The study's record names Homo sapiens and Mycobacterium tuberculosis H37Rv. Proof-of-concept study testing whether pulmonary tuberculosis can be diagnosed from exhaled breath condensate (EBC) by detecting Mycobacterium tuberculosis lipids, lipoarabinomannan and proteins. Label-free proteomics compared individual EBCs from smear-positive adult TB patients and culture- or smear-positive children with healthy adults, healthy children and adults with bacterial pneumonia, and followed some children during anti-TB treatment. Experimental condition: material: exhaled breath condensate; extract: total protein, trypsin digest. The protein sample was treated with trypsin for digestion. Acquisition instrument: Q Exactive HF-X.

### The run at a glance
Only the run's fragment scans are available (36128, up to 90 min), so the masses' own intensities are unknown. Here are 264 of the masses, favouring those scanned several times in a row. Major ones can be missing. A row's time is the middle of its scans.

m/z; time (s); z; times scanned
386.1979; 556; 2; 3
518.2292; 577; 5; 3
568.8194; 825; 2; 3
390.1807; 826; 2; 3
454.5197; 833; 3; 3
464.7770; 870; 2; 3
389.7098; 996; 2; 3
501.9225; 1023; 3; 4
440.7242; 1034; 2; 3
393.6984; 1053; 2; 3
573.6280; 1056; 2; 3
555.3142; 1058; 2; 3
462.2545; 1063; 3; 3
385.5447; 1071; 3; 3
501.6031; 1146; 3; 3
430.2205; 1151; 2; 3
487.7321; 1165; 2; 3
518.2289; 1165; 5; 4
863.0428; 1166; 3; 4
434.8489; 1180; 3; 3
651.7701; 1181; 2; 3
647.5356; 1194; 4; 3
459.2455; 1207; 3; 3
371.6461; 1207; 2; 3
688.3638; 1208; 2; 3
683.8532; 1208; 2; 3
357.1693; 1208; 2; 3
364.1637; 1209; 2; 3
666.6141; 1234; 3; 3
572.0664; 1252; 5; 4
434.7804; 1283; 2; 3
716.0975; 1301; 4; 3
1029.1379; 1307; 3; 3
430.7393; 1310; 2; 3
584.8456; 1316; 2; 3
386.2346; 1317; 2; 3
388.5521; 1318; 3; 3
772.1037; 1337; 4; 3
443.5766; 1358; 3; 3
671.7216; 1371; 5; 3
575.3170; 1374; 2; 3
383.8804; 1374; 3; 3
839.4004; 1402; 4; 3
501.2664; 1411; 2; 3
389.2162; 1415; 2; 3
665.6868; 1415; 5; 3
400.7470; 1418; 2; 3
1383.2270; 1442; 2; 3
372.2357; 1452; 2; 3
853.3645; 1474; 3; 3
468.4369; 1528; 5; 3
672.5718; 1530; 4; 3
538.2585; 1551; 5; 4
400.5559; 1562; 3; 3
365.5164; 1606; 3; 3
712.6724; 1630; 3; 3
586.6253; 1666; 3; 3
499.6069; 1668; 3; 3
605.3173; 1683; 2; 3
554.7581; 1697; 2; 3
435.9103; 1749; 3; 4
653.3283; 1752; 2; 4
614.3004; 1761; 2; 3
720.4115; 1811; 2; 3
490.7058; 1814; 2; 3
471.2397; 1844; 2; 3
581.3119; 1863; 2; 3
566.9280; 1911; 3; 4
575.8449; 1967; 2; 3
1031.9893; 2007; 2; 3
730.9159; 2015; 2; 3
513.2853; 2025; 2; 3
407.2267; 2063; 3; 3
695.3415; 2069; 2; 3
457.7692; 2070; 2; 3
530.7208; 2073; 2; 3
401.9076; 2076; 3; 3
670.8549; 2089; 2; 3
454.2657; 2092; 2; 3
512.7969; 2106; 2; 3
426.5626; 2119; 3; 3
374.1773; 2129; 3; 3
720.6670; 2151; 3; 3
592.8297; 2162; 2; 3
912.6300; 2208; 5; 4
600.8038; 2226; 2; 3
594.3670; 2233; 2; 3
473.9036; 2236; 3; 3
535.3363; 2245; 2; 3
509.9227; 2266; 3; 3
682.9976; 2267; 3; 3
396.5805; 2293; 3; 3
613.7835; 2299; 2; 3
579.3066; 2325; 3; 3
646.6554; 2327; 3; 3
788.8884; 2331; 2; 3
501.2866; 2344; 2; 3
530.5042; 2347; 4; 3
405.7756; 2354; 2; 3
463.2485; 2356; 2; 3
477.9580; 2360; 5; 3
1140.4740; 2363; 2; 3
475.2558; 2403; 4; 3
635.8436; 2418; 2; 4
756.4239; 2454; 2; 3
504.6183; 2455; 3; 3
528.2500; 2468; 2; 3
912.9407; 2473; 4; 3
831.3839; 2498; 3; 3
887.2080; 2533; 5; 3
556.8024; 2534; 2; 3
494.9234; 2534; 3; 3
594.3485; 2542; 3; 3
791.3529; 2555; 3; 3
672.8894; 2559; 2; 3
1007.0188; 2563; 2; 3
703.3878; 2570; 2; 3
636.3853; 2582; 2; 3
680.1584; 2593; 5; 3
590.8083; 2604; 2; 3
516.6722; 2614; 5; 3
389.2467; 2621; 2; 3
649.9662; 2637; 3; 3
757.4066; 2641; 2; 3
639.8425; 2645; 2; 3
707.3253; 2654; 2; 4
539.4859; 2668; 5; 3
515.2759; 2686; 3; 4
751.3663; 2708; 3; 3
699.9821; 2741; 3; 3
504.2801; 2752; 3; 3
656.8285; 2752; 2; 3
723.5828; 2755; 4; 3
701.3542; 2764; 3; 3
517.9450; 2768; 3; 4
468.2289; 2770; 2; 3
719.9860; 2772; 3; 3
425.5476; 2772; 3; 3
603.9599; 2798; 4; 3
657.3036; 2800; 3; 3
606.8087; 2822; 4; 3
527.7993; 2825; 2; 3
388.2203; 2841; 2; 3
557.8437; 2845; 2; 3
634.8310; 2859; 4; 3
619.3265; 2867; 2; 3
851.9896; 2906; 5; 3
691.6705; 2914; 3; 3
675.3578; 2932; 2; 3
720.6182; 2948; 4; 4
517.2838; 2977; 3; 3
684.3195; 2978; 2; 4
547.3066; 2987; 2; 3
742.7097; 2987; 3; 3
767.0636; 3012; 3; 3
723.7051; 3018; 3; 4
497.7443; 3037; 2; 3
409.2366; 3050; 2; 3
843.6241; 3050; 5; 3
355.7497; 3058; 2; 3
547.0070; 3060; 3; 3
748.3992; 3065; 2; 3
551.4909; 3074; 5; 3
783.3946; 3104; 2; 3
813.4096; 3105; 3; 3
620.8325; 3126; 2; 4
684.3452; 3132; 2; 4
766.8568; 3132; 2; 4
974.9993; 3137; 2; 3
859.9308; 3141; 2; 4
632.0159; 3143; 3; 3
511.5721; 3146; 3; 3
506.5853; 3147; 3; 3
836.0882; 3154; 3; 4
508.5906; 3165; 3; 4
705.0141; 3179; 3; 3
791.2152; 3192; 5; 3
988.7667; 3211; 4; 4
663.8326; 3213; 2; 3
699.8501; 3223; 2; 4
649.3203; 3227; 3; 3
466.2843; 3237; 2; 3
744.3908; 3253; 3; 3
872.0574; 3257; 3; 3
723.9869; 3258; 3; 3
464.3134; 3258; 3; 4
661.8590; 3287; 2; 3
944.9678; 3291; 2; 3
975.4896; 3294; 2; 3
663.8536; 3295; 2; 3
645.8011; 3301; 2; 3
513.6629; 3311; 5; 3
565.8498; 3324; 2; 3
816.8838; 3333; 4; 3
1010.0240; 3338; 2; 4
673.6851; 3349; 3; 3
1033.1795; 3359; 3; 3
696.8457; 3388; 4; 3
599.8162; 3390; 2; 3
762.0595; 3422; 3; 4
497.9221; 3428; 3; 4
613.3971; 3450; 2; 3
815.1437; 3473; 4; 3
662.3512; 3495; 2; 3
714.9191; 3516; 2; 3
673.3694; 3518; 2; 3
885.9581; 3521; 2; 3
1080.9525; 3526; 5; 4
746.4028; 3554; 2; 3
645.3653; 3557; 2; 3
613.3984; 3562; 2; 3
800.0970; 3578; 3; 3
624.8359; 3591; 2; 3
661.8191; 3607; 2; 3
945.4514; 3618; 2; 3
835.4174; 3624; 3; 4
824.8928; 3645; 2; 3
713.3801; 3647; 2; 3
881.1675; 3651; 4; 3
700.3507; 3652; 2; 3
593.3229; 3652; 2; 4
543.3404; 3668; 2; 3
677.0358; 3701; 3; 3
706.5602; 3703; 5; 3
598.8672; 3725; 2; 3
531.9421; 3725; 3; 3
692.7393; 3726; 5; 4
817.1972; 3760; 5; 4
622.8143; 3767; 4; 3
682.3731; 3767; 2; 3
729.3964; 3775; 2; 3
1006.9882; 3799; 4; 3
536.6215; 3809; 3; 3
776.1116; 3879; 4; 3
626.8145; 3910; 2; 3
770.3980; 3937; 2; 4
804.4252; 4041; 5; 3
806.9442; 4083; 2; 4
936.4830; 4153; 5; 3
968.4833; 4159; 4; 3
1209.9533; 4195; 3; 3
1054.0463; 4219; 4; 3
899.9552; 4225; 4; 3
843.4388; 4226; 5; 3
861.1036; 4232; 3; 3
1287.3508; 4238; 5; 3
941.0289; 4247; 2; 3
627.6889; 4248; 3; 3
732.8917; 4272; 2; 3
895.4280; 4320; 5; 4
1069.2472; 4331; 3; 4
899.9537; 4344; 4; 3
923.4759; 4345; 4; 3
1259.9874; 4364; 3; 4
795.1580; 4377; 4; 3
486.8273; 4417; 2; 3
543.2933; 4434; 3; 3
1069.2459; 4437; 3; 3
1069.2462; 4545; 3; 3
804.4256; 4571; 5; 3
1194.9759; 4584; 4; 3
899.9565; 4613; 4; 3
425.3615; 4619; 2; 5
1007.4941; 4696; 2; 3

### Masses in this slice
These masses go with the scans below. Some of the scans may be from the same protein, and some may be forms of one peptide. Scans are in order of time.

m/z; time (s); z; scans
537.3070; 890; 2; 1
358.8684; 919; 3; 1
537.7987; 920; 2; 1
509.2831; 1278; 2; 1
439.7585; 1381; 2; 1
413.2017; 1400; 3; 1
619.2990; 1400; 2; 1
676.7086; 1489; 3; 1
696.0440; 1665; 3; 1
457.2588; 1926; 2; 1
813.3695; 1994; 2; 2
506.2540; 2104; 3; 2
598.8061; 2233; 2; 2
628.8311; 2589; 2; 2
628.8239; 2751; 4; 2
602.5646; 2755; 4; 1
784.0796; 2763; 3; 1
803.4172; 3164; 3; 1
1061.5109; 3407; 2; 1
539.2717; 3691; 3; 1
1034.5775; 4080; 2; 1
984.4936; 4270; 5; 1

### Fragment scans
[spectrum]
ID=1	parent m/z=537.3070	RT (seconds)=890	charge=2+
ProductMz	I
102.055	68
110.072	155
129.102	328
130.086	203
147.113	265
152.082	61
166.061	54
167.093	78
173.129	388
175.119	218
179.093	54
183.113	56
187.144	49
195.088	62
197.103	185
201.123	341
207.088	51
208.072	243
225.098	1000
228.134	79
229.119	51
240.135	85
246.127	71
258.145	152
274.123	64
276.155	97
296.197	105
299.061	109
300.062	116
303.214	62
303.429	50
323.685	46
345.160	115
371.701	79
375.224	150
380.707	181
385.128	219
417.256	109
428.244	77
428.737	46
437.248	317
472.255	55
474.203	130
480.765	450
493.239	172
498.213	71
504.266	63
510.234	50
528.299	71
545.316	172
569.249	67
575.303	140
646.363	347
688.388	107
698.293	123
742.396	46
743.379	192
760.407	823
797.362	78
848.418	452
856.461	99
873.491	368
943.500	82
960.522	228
Peptide call: LSINTQNKR
Estimated confidence: confident, 99%
Labelled peaks: 173.129 a2; 175.119 y1; 183.113 b2-H2O; 201.123 b2; 228.134 int. IN; 296.197 b3-H2O; 303.214 y2; 323.685 y5²⁺; 371.701 y6-H2O²⁺; 380.707 y6²⁺; 417.256 y3; 428.737 y7-NH3²⁺; 437.248 y7²⁺; 472.255 y8-NH3²⁺; 480.765 y8²⁺; 528.299 precursor-H2O²⁺; 545.316 y4; 646.363 y5; 742.396 y6-H2O; 743.379 y6-NH3; 760.407 y6; 856.461 y7-NH3; 873.491 y7; 943.500 y8-NH3; 960.522 y8
Likely also present: SHC[Carbamidomethyl]IAEVEK [z=2] - 147.113 y1; 225.098 b2; 276.155 y2; 375.224 y3; 385.128 b3; 498.213 b4; 504.266 y4; 569.249 b5; 575.303 y5; 688.388 y6; 698.293 b6; 797.362 b7; 848.418 y7

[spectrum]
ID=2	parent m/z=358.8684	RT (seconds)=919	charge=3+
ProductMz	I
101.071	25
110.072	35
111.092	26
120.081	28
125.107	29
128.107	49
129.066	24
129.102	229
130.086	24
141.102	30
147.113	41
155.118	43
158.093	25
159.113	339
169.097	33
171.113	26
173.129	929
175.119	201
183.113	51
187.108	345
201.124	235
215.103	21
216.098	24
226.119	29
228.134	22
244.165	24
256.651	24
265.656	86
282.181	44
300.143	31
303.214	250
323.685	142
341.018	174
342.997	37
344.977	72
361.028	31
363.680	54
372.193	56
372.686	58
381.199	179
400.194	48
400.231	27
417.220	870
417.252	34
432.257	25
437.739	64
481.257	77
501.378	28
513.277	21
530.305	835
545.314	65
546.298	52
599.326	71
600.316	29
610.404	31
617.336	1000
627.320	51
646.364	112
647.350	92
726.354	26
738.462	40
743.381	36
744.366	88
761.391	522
Relative to scan 1, this peptide measures about 0.98 Da heavier. Shared peaks include that scan's b2, y1, y2, y4, y5 and y5²⁺. Moved by the same mass, divided by the ion's charge: scan 1's y6 to 761.391, y6²⁺ to 381.199, y7²⁺ to 437.739, y8²⁺ to 481.257.
Peptide call: LSIN[Deamidated]TQNKR
Estimated confidence: confident, 98%
Labelled peaks: 101.071 immonium Q; 158.093 y1-NH3; 173.129 a2; 175.119 y1; 183.113 b2-H2O; 201.124 b2; 303.214 y2; 323.685 y5²⁺; 372.193 y6-H2O²⁺; 372.686 y6-NH3²⁺; 381.199 y6²⁺; 400.231 y3-NH3; 437.739 y7²⁺; 481.257 y8²⁺; 545.314 y4; 646.364 y5; 743.381 y6-H2O; 744.366 y6-NH3; 761.391 y6

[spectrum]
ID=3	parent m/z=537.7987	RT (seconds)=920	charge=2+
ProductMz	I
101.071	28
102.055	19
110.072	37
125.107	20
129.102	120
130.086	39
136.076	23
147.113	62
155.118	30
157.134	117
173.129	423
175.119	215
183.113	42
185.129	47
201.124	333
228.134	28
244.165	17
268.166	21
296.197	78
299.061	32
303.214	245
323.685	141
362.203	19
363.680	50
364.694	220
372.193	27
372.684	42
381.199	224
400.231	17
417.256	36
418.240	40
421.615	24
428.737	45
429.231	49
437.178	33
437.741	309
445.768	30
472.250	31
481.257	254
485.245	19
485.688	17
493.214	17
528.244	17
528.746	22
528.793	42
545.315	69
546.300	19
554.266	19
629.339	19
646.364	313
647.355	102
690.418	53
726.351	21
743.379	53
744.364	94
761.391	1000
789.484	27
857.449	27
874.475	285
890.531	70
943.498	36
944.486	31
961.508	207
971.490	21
The same neutral mass as scan 2, at another charge and at about the same time. Shared peaks include that scan's y2, y4, y5, y5²⁺, y6, y6²⁺, y7²⁺ and y8²⁺.
Peptide call: LSIN[Deamidated]TQNKR
Estimated confidence: confident, 98%
Labelled peaks: 101.071 immonium Q; 173.129 a2; 175.119 y1; 183.113 b2-H2O; 201.124 b2; 296.197 b3-H2O; 303.214 y2; 323.685 y5²⁺; 372.193 y6-H2O²⁺; 372.684 y6-NH3²⁺; 381.199 y6²⁺; 400.231 y3-NH3; 417.256 y3; 428.737 y7-H2O²⁺; 429.231 b4; 437.741 y7²⁺; 472.250 y8-H2O²⁺; 481.257 y8²⁺; 528.793 precursor-H2O²⁺; 545.315 y4; 629.339 y5-NH3; 646.364 y5; 743.379 y6-H2O; 744.364 y6-NH3; 761.391 y6; 857.449 y7-NH3; 874.475 y7; 943.498 y8-H2O; 944.486 y8-NH3; 961.508 y8

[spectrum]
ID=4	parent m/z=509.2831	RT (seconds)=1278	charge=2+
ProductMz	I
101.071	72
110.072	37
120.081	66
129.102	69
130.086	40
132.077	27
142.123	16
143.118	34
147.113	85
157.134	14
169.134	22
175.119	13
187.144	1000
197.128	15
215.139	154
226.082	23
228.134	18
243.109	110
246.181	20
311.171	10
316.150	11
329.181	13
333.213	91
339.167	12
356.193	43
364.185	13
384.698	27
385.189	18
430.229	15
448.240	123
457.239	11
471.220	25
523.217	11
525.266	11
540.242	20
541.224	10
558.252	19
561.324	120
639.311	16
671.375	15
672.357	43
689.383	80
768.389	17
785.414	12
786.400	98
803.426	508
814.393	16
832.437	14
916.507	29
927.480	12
Peptide call: TLNQIDSVK
Estimated confidence: confident, 99%
Labelled peaks: 101.071 immonium Q; 129.102 y1-H2O; 130.086 y1-NH3; 147.113 y1; 187.144 a2; 197.128 b2-H2O; 215.139 b2; 228.134 int. LN; 243.109 int. NQ; 246.181 y2; 311.171 b3-H2O; 316.150 int. IDS; 329.181 b3; 333.213 y3; 356.193 int. LNQ; 430.229 y4-H2O; 448.240 y4; 457.239 b4; 471.220 int. NQID; 561.324 y5; 671.375 y6-H2O; 672.357 y6-NH3; 689.383 y6; 785.414 y7-H2O; 786.400 y7-NH3; 803.426 y7; 916.507 y8

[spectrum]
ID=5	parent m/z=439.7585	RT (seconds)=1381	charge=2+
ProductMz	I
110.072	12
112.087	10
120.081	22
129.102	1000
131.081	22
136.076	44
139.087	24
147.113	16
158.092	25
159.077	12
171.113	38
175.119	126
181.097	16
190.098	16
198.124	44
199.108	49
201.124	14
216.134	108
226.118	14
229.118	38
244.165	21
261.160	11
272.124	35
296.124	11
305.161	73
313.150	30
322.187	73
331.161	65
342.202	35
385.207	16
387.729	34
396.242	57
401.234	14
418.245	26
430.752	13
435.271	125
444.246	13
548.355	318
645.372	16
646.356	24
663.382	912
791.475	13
Peptide call: SKDLLFR
Estimated confidence: confident, 99%
Labelled peaks: 112.087 immonium R-NH3; 120.081 immonium F; 158.092 y1-NH3; 175.119 y1; 198.124 b2-H2O; 199.108 b2-NH3; 201.124 int. DL-CO; 216.134 b2; 229.118 int. DL; 261.160 int. LF; 305.161 y2-NH3; 313.150 b3-H2O; 322.187 y2; 331.161 b3; 342.202 int. DLL; 387.729 y6-NH3²⁺; 396.242 y6²⁺; 418.245 y3-NH3; 430.752 precursor-H2O²⁺; 435.271 y3; 444.246 b4; 548.355 y4; 645.372 y5-H2O; 646.356 y5-NH3; 663.382 y5; 791.475 y6

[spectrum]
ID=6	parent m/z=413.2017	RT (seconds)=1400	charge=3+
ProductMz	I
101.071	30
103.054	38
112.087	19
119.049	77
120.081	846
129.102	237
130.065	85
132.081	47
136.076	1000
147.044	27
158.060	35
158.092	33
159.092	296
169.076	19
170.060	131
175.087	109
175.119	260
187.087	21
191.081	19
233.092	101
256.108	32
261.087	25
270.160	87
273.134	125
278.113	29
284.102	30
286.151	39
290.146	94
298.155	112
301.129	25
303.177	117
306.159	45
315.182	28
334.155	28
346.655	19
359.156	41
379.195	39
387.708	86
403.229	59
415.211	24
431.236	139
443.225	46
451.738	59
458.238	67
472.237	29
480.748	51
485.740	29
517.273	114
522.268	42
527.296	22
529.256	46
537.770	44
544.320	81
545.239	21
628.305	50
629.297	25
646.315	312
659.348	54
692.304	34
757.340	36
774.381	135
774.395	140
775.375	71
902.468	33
Peptide call: YNWKENLDR
Estimated confidence: confident, 99%
Labelled peaks: 112.087 immonium R-NH3; 136.076 immonium Y; 158.092 y1-NH3; 159.092 immonium W; 175.119 y1; 261.087 b2-NH3; 273.134 int. NW-CO; 278.113 b2; 290.146 y2; 301.129 int. NW; 315.182 int. WK; 379.195 y6-NH3²⁺; 387.708 y6²⁺; 403.229 y3; 472.237 y7-NH3²⁺; 480.748 y7²⁺; 517.273 y4; 529.256 y8-NH3²⁺; 537.770 y8²⁺; 628.305 y5-H2O; 646.315 y5
Likely also present: FWKDDLQQR [z=3] - 303.177 y2; 334.155 b2; 431.236 y3; 544.320 y4; 659.348 y5; 692.304 b5; 902.468 y7

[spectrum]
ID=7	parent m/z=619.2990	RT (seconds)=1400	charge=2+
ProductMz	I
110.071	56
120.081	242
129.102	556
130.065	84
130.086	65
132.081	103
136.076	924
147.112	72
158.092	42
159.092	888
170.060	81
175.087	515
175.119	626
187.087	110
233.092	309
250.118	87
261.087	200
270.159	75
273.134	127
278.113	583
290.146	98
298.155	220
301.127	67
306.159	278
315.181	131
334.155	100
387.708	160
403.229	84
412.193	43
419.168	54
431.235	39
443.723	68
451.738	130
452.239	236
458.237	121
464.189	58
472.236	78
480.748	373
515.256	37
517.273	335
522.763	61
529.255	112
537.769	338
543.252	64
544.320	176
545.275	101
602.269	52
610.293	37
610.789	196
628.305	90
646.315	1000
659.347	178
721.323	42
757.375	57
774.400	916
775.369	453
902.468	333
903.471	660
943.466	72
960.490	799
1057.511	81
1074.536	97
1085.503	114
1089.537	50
Same neutral mass as scan 6, at another charge and at about the same time. The peaks in common include that scan's y1, y2, y3, y4, y5, y6²⁺, y7²⁺ and y8²⁺.
Peptide call: YNWKENLDR
Estimated confidence: confident, 99%
Labelled peaks: 136.076 immonium Y; 158.092 y1-NH3; 159.092 immonium W; 175.119 y1; 250.118 a2; 261.087 b2-NH3; 273.134 int. NW-CO; 278.113 b2; 290.146 y2; 301.127 int. NW; 315.181 int. WK; 387.708 y6²⁺; 403.229 y3; 464.189 b3; 472.236 y7-NH3²⁺; 480.748 y7²⁺; 517.273 y4; 529.255 y8-NH3²⁺; 537.769 y8²⁺; 610.293 precursor-H2O²⁺; 610.789 precursor-NH3²⁺; 628.305 y5-H2O; 646.315 y5; 721.323 b5; 757.375 y6-NH3; 774.400 y6; 943.466 y7-NH3; 960.490 y7; 1057.511 y8-NH3; 1074.536 y8
Likely also present: FWKDDLQQR [z=2] - 334.155 b2; 431.235 y3; 544.320 y4; 659.347 y5; 902.468 y7

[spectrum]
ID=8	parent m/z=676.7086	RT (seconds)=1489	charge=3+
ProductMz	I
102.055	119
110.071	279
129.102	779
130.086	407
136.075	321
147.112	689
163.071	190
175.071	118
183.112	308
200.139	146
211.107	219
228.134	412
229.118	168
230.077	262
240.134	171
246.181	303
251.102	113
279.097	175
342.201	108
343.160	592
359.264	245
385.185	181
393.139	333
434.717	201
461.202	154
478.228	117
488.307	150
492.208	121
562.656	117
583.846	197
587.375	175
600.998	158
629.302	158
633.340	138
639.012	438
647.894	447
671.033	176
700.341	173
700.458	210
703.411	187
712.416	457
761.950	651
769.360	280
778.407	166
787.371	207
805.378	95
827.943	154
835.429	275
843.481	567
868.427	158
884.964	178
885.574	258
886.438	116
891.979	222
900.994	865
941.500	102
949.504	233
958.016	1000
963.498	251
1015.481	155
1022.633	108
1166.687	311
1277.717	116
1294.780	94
Peptide call: INDYVEKGSHGKIVELVK
Estimated confidence: confident, 99%
Labelled peaks: 102.055 immonium E; 110.071 immonium H; 129.102 y1-H2O; 130.086 y1-NH3; 136.075 immonium Y; 147.112 y1; 200.139 a2; 211.107 b2-NH3; 228.134 b2; 229.118 int. VE; 230.077 int. ND; 246.181 y2; 251.102 int. DY-CO; 279.097 int. DY; 342.201 int. IVE; 343.160 b3; 359.264 y3; 393.139 int. NDY; 488.307 y4; 492.208 int. NDYV; 562.656 y15³⁺; 583.846 y11²⁺; 587.375 y5; 600.998 y16³⁺; 639.012 y17³⁺; 647.894 y12²⁺; 671.033 precursor-NH3³⁺; 700.458 y6; 703.411 y13-H2O²⁺; 712.416 y13²⁺; 761.950 y14²⁺; 835.429 b15²⁺; 843.481 y15²⁺; 885.574 y8; 891.979 b16²⁺; 900.994 y16²⁺; 941.500 b17²⁺; 949.504 y17-NH3²⁺; 958.016 y17²⁺; 1022.633 y9; 1166.687 y11; 1294.780 y12

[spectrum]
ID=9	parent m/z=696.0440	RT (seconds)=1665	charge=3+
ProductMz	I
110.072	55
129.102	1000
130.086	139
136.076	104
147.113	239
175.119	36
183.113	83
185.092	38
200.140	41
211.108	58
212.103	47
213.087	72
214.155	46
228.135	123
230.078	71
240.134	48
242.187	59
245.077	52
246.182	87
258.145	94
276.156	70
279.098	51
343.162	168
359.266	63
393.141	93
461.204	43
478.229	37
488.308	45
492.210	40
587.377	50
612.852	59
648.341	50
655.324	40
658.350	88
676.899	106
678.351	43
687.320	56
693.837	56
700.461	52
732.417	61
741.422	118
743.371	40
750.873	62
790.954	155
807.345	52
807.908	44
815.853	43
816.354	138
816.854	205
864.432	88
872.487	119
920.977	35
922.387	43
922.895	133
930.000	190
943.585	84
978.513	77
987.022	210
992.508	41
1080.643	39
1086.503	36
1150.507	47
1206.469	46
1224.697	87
Compared with scan 8, this peptide measures about 58.01 Da heavier. Shared peaks include scan 8's b2, b3, y1, y2, y3, y4, y5 and y6. Moved by the same mass, divided by the ion's charge: that scan's b15²⁺ to 864.432, b16²⁺ to 920.977, y8 to 943.585, y9 to 1080.643, y11 to 1224.697.
Peptide call: INDYVEKGSHGK[Carboxymethyl]IVELVK
Estimated confidence: likely, 75%
Labelled peaks: 110.072 immonium H; 129.102 y1-H2O; 130.086 y1-NH3; 136.076 immonium Y; 147.113 y1; 200.140 a2; 211.108 b2-NH3; 228.135 b2; 230.078 int. ND; 240.134 int. EK-H2O; 246.182 y2; 258.145 int. EK; 279.098 int. DY; 343.162 b3; 359.266 y3; 393.141 int. NDY; 488.308 y4; 492.210 int. NDYV; 587.377 y5; 612.852 y11²⁺; 658.350 y17³⁺; 676.899 y12²⁺; 693.837 b12²⁺; 700.461 y6; 732.417 y13-H2O²⁺; 741.422 y13²⁺; 790.954 y14²⁺; 864.432 b15²⁺; 872.487 y15²⁺; 920.977 b16²⁺; 930.000 y16²⁺; 943.585 y8; 978.513 y17-NH3²⁺; 987.022 y17²⁺; 1080.643 y9; 1224.697 y11

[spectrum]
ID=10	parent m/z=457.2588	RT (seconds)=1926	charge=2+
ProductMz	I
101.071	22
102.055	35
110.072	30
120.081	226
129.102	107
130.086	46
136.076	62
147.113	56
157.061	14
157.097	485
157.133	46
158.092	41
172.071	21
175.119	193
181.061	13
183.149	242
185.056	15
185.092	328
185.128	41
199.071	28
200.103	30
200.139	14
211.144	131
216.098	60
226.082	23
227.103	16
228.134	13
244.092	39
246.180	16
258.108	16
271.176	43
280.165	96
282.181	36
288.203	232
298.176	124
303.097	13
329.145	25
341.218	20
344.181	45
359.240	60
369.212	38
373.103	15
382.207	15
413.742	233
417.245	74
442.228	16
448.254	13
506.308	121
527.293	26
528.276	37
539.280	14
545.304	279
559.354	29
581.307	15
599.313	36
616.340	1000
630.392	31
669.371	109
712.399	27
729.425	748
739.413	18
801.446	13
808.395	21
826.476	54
Peptide call: SPLAQELR
Estimated confidence: confident, 99%
Labelled peaks: 101.071 immonium Q; 102.055 immonium E; 157.097 a2; 157.133 int. LA-CO; 158.092 y1-NH3; 175.119 y1; 183.149 int. PL-CO; 185.092 b2; 185.128 int. LA; 200.103 int. AQ; 211.144 int. PL; 258.108 int. QE; 271.176 y2-NH3; 280.165 b3-H2O; 282.181 int. PLA; 288.203 y2; 298.176 b3; 329.145 int. AQE; 341.218 a4; 369.212 b4; 413.742 y7²⁺; 417.245 y3; 442.228 int. LAQE; 448.254 precursor-H2O²⁺; 527.293 y4-H2O; 528.276 y4-NH3; 539.280 int. PLAQE; 545.304 y4; 599.313 y5-NH3; 616.340 y5; 712.399 y6-NH3; 729.425 y6; 826.476 y7

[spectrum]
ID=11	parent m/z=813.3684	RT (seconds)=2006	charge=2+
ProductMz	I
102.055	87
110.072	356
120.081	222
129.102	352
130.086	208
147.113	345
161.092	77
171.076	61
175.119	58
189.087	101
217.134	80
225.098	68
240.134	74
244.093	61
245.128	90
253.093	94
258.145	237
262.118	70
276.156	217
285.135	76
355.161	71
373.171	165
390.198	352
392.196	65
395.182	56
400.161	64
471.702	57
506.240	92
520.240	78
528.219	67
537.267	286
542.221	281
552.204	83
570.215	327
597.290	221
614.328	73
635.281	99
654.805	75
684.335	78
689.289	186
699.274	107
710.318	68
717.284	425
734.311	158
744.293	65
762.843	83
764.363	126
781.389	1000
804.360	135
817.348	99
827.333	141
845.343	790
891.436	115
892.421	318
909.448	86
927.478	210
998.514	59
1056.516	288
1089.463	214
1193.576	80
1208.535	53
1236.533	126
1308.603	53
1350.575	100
Peptide call: TSEDHFQPFFNEK
Estimated confidence: confident, 99%
Labelled peaks: 102.055 immonium E; 110.072 immonium H; 120.081 immonium F; 129.102 y1-H2O; 130.086 y1-NH3; 147.113 y1; 161.092 a2; 171.076 b2-H2O; 189.087 b2; 217.134 int. PF-CO; 225.098 int. DH-CO; 244.093 int. NE; 245.128 int. PF; 253.093 int. DH; 258.145 y2-H2O; 262.118 int. FN; 276.156 y2; 285.135 int. HF; 373.171 y3-NH3; 390.198 y3; 392.196 int. PFF; 400.161 int. DHF; 471.702 b8²⁺; 506.240 int. PFFN; 520.240 y4-NH3; 528.219 int. DHFQ; 537.267 y4; 542.221 a5; 552.204 b5-H2O; 570.215 b5; 597.290 y9²⁺; 635.281 int. PFFNE; 654.805 y10²⁺; 684.335 y5; 689.289 a6; 699.274 b6-H2O; 710.318 y11-H2O²⁺; 717.284 b6; 762.843 y12²⁺; 764.363 y6-NH3; 781.389 y6; 804.360 precursor-H2O²⁺; 817.348 a7; 827.333 b7-H2O; 845.343 b7; 891.436 y7-H2O; 892.421 y7-NH3; 909.448 y7; 1056.516 y8; 1089.463 b9; 1193.576 y9; 1208.535 a10; 1236.533 b10; 1308.603 y10; 1350.575 b11

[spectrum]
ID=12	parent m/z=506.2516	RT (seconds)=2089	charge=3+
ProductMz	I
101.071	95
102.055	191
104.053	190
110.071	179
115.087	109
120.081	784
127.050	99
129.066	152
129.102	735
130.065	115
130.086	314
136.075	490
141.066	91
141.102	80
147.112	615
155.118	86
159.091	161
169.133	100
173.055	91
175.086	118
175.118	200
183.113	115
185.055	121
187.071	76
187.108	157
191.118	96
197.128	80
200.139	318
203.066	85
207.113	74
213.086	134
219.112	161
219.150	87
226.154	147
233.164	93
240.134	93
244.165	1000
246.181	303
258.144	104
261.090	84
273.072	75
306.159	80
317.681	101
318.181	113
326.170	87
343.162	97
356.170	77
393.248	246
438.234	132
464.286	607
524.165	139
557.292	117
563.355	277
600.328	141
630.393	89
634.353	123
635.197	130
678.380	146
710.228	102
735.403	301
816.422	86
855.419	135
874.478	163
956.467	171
Peptide call: NLFWTSYDTNKK
Estimated confidence: possible, 60%
From: Prolow-density lipoprotein receptor-related protein 1 (LRP1, Q07954), if the peptide is right
Labelled peaks: 120.081 immonium F; 129.102 y1-H2O; 130.086 y1-NH3; 136.075 immonium Y; 147.112 y1; 159.091 immonium W; 200.139 a2; 855.419 y7; 956.467 y8

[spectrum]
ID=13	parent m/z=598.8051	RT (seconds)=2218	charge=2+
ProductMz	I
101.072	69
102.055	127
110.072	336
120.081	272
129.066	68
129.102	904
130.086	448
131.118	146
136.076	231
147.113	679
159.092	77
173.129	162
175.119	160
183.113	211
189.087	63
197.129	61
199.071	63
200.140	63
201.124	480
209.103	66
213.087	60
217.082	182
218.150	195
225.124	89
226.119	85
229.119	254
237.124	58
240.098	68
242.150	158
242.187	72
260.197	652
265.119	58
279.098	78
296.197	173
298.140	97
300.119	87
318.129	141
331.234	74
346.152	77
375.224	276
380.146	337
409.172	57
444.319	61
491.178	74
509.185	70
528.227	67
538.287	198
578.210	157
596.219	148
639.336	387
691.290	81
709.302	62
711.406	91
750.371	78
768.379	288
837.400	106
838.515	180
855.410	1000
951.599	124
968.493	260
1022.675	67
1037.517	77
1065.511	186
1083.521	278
Peptide call: KHYETYVEK
Estimated confidence: probable, 90%
From: Dynein axonemal heavy chain 12 (DNAH12, Q6ZR08)
Labelled peaks: 102.055 immonium E; 110.072 immonium H; 129.102 y1-H2O; 130.086 y1-NH3; 136.076 immonium Y; 147.113 y1; 375.224 y3; 538.287 y4; 639.336 y5; 750.371 y6-H2O; 768.379 y6

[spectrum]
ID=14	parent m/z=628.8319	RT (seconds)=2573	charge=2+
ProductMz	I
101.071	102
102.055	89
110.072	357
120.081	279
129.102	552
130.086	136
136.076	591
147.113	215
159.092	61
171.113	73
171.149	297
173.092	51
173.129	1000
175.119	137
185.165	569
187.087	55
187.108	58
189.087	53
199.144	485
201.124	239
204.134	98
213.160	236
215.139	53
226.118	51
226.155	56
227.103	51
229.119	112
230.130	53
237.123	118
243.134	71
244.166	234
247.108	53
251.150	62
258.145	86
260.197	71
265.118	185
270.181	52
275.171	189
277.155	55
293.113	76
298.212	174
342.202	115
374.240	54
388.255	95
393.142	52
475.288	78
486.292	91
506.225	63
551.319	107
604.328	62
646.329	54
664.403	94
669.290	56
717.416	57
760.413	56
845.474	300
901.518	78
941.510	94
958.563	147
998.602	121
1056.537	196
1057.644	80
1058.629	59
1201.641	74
Peptide call: SLDGGYLYIAGK
Estimated confidence: confident, 99%
Labelled peaks: 129.102 y1-H2O; 130.086 y1-NH3; 136.076 immonium Y; 147.113 y1; 173.129 a2; 187.108 y2-NH3; 201.124 b2; 204.134 y2; 258.145 y3-NH3; 275.171 y3; 388.255 y4; 393.142 int. DGGY; 551.319 y5; 664.403 y6; 941.510 y9; 1056.537 y10

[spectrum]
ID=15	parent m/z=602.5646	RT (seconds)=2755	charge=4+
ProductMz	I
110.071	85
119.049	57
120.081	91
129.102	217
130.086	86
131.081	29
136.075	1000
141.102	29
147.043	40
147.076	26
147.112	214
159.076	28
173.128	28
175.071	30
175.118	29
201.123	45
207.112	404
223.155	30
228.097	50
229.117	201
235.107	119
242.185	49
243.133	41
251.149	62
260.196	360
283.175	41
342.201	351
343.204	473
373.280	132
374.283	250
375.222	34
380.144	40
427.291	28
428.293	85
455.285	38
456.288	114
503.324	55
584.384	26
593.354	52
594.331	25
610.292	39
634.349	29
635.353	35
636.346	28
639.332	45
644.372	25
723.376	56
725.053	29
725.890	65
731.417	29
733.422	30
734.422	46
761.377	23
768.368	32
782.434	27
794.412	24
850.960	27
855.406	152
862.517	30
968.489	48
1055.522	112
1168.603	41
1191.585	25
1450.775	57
Peptide call: YASSANLHLPK[Carbamidomethyl]LSISETYDLK
Estimated confidence: likely, 75%
Labelled peaks: 110.071 immonium H; 129.102 y1-H2O; 130.086 y1-NH3; 131.081 int. AS-CO; 136.075 immonium Y; 147.076 int. SS-CO; 147.112 y1; 159.076 int. AS; 173.128 int. LS-CO; 175.071 int. SS; 201.123 int. LS; 207.112 a2; 223.155 int. LH-CO; 229.117 int. DL; 235.107 b2; 242.185 y2-H2O; 251.149 int. LH; 260.196 y2; 283.175 int. PK[Carbamidomethyl]; 375.222 y3; 380.144 int. TYD; 639.332 y5; 725.053 y19³⁺; 725.890 y12²⁺; 768.368 y6; 782.434 y13²⁺; 850.960 y14²⁺; 855.406 y7; 968.489 y8; 1055.522 y9; 1168.603 y10; 1450.775 y12

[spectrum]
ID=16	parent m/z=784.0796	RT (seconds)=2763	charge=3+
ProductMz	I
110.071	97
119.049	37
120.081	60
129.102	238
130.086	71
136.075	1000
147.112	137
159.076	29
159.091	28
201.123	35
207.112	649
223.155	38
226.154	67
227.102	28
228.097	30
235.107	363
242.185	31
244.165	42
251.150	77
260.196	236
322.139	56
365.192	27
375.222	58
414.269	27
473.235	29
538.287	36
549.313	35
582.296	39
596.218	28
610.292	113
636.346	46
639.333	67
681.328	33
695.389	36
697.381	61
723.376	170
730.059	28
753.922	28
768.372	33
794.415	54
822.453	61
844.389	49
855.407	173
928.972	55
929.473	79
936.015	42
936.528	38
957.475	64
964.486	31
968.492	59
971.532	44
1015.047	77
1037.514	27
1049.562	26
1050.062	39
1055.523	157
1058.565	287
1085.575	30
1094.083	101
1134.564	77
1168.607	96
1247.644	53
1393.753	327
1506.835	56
Peptide call: YASSANLHLPKLSISETYDLK
Estimated confidence: confident, 99%
Labelled peaks: 110.071 immonium H; 129.102 y1-H2O; 130.086 y1-NH3; 136.075 immonium Y; 147.112 y1; 159.076 int. AS; 201.123 int. LS; 207.112 a2; 223.155 int. LH-CO; 226.154 int. PK; 235.107 b2; 242.185 y2-H2O; 251.150 int. LH; 260.196 y2; 322.139 b3; 365.192 int. NLH; 375.222 y3; 538.287 y4; 639.333 y5; 697.381 y12²⁺; 753.922 y13²⁺; 768.372 y6; 822.453 y14²⁺; 844.389 b8; 855.407 y7; 936.015 y16²⁺; 957.475 b9; 968.492 y8; 971.532 y17²⁺; 1015.047 y18²⁺; 1049.562 y19-H2O²⁺; 1050.062 y19-H2O²⁺ M+1; 1055.523 y9; 1058.565 y19²⁺; 1085.575 y20-NH3²⁺; 1094.083 y20²⁺; 1168.607 y10; 1393.753 y12; 1506.835 y13

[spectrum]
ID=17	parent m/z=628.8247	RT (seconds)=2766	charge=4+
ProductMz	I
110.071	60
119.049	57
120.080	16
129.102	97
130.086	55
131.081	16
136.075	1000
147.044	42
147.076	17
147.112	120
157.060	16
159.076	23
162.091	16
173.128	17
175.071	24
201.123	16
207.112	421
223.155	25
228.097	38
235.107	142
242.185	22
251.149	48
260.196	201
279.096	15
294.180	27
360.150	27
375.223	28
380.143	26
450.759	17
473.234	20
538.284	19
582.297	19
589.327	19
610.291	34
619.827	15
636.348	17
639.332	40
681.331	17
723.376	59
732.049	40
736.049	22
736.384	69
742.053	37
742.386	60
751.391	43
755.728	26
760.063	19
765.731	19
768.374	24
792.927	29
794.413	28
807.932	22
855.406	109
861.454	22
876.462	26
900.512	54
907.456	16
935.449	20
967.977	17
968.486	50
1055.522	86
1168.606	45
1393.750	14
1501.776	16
Peptide call: YASSANLHLPK[Hex]LSISETYDLK
Estimated confidence: possible, 45%
Labelled peaks: 110.071 immonium H; 129.102 y1-H2O; 130.086 y1-NH3; 131.081 int. AS-CO; 136.075 immonium Y; 147.076 int. SS-CO; 147.112 y1; 157.060 int. SS-H2O; 159.076 int. AS; 173.128 int. LS-CO; 175.071 int. SS; 201.123 int. LS; 207.112 a2; 223.155 int. LH-CO; 235.107 b2; 242.185 y2-H2O; 251.149 int. LH; 260.196 y2; 279.096 int. YD; 360.150 int. SSAN; 375.223 y3; 380.143 int. TYD; 538.284 y4; 639.332 y5; 760.063 y19³⁺; 768.374 y6; 855.406 y7; 968.486 y8; 1055.522 y9; 1168.606 y10

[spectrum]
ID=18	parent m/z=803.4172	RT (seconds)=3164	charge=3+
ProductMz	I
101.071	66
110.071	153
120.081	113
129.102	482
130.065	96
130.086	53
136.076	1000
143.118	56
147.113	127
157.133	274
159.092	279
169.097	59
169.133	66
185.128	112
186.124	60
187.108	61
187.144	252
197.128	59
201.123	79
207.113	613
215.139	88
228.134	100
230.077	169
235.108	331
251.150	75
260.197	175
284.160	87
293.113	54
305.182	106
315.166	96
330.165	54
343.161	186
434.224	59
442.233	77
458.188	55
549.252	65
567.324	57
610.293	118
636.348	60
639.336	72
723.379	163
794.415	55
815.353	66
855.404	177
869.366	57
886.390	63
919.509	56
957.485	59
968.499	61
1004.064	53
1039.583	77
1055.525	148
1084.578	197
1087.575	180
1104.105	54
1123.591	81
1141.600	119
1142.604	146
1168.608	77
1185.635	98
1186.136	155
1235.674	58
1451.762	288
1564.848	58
Relative to scan 16, the neutral mass is about 58.01 Da heavier. The peaks in common include scan 16's b9, y1, y2, y5, y7, y8, y9 and y10. Moved by the same mass, divided by the ion's charge: scan 16's y12 to 1451.762, y13 to 1564.848, y19²⁺ to 1087.575.
Peptide call: YASSANLHLPK[Carboxymethyl]LSISETYDLK
Estimated confidence: likely, 75%
Labelled peaks: 110.071 immonium H; 129.102 y1-H2O; 130.086 y1-NH3; 136.076 immonium Y; 147.113 y1; 201.123 int. LS; 207.113 a2; 228.134 int. NL; 235.108 b2; 251.150 int. LH; 260.197 y2; 284.160 int. PK[Carboxymethyl]; 330.165 int. ISE; 639.336 y5; 855.404 y7; 957.485 b9; 968.499 y8; 1055.525 y9; 1087.575 y19²⁺; 1168.608 y10; 1451.762 y12; 1564.848 y13

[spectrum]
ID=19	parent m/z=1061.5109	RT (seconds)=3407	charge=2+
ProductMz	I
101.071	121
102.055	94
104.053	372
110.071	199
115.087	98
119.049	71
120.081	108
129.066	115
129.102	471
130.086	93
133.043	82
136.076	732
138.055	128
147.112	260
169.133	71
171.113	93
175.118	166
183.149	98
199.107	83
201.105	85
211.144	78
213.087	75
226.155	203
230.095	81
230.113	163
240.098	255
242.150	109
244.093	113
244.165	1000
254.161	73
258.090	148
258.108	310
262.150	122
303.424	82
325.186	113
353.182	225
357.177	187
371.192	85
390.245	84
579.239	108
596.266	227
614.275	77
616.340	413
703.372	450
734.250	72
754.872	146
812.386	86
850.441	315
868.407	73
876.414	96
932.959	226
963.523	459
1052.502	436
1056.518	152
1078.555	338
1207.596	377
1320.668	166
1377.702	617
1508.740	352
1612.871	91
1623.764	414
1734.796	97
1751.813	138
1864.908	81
Peptide call: EQLQDMGLEDLFSPEKSR
Estimated confidence: confident, 99%
Labelled peaks: 101.071 immonium Q; 102.055 a1; 104.053 immonium M; 120.081 immonium F; 171.113 int. GL; 175.118 y1; 230.113 a2; 240.098 b2-H2O; 242.150 int. QL; 244.093 int. QD; 258.108 b2; 262.150 y2; 353.182 b3-H2O; 357.177 int. LQD; 371.192 b3; 390.245 y3; 596.266 b5-H2O; 614.275 b5; 616.340 y5; 703.372 y6; 754.872 y13²⁺; 812.386 y14²⁺; 850.441 y7; 876.414 y15²⁺; 932.959 y16²⁺; 963.523 y8; 1052.502 precursor-H2O²⁺; 1078.555 y9; 1207.596 y10; 1320.668 y11; 1377.702 y12; 1508.740 y13; 1623.764 y14; 1734.796 y15-NH3; 1751.813 y15; 1864.908 y16

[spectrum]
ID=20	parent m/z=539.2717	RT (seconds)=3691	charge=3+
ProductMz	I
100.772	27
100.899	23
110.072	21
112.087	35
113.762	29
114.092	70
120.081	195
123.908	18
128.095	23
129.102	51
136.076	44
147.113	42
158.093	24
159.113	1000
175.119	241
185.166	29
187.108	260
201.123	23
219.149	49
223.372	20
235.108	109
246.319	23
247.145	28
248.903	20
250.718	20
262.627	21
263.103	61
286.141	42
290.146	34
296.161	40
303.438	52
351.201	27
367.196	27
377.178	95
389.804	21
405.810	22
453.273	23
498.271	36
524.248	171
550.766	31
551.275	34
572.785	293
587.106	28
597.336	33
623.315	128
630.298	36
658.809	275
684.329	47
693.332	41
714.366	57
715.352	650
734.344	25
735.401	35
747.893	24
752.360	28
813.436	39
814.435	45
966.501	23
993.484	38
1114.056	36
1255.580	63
Peptide call: SVLGDVGITEVFSDR and a sodium ion in place of a proton (+21.982 Da), position not fixed by the fragments
Estimated confidence: probable, 90%
Labelled peaks: 112.087 immonium R-NH3; 120.081 immonium F; 158.093 y1-NH3; 159.113 a2; 175.119 y1; 187.108 b2; 219.149 int. VF-CO; 235.108 int. FS; 247.145 int. VF; 262.627 y4²⁺; 290.146 y2; 377.178 y3; 524.248 y4; 623.315 y5; 630.298 y11²⁺; 658.809 y12²⁺; 715.352 y13²⁺; 734.344 y6-H2O; 752.360 y6; 993.484 b10

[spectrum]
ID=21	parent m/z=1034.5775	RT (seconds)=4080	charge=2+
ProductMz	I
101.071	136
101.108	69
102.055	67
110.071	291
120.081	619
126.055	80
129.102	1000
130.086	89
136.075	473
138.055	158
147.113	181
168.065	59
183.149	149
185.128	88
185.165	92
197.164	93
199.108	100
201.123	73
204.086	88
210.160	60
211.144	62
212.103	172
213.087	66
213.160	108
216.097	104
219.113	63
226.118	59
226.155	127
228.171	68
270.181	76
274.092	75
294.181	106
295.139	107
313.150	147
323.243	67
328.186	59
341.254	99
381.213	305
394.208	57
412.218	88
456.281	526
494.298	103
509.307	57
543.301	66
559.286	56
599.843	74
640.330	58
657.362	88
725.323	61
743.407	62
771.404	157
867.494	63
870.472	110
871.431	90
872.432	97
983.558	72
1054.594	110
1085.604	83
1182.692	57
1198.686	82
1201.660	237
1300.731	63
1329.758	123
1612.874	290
Peptide call: KVLDPNTVFALVNYISFK
Estimated confidence: confident, 99%
Labelled peaks: 101.108 a1; 120.081 immonium F; 129.102 y1-H2O; 130.086 y1-NH3; 136.075 immonium Y; 147.113 y1; 185.128 int. AL; 185.165 int. VL-CO; 201.123 int. TV; 210.160 b2-H2O; 211.144 b2-NH3; 212.103 int. PN; 213.087 int. DP; 213.160 int. VL; 216.097 int. NT; 219.113 int. FA; 228.171 b2; 294.181 y2; 295.139 int. PNT-H2O; 313.150 int. PNT; 323.243 b3-H2O; 328.186 int. VLD; 341.254 b3; 381.213 y3; 412.218 int. PNTV; 456.281 b4; 494.298 y4; 543.301 b10²⁺; 559.286 int. PNTVF; 599.843 b11²⁺; 640.330 y5-NH3; 657.362 y5; 771.404 y6; 867.494 b8; 870.472 y7; 983.558 y8; 1054.594 y9; 1085.604 b10; 1198.686 b11; 1201.660 y10; 1300.731 y11; 1612.874 y14

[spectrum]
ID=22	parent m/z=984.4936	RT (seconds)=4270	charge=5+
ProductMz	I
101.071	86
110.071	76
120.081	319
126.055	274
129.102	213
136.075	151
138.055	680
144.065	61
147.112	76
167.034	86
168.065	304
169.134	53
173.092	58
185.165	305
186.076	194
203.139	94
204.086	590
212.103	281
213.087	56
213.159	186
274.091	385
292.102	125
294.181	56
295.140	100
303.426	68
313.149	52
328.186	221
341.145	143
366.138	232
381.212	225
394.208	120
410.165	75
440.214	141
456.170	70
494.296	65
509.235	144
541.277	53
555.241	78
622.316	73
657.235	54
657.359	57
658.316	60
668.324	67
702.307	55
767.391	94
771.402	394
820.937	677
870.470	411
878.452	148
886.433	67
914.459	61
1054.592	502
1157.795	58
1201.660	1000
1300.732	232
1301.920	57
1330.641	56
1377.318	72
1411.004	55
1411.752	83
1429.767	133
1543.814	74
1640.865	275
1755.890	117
Peptide call: not identified

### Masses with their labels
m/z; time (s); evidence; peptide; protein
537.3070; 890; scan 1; LSINTQNKR; -
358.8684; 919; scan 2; LSIN[Deamidated]TQNKR; -
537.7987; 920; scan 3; LSIN[Deamidated]TQNKR; -
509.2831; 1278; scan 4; TLNQIDSVK; -
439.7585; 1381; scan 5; SKDLLFR; -
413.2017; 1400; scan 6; YNWKENLDR; -
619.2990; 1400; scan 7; YNWKENLDR; -
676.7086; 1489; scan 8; INDYVEKGSHGKIVELVK; -
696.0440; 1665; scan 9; INDYVEKGSHGK[Carboxymethyl]IVELVK (uncertain); -
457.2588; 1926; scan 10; SPLAQELR; -
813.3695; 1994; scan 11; TSEDHFQPFFNEK; -
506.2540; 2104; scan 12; NLFWTSYDTNKK (uncertain); LRP1, if the peptide is right
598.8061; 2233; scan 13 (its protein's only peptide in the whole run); KHYETYVEK; DNAH12 (rests on one peptide)
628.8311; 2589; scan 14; SLDGGYLYIAGK; -
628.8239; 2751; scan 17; YASSANLHLPK[Hex]LSISETYDLK (only a guess); -
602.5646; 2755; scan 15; YASSANLHLPK[Carbamidomethyl]LSISETYDLK (uncertain); -
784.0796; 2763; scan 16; YASSANLHLPKLSISETYDLK; -
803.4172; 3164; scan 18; YASSANLHLPK[Carboxymethyl]LSISETYDLK (uncertain); -
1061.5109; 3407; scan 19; EQLQDMGLEDLFSPEKSR; -
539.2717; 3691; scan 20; SVLGDVGITEVFSDR plus a sodium ion in place of a proton (+21.982 Da), site not determined; -
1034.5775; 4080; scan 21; KVLDPNTVFALVNYISFK; -
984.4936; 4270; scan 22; unassigned; -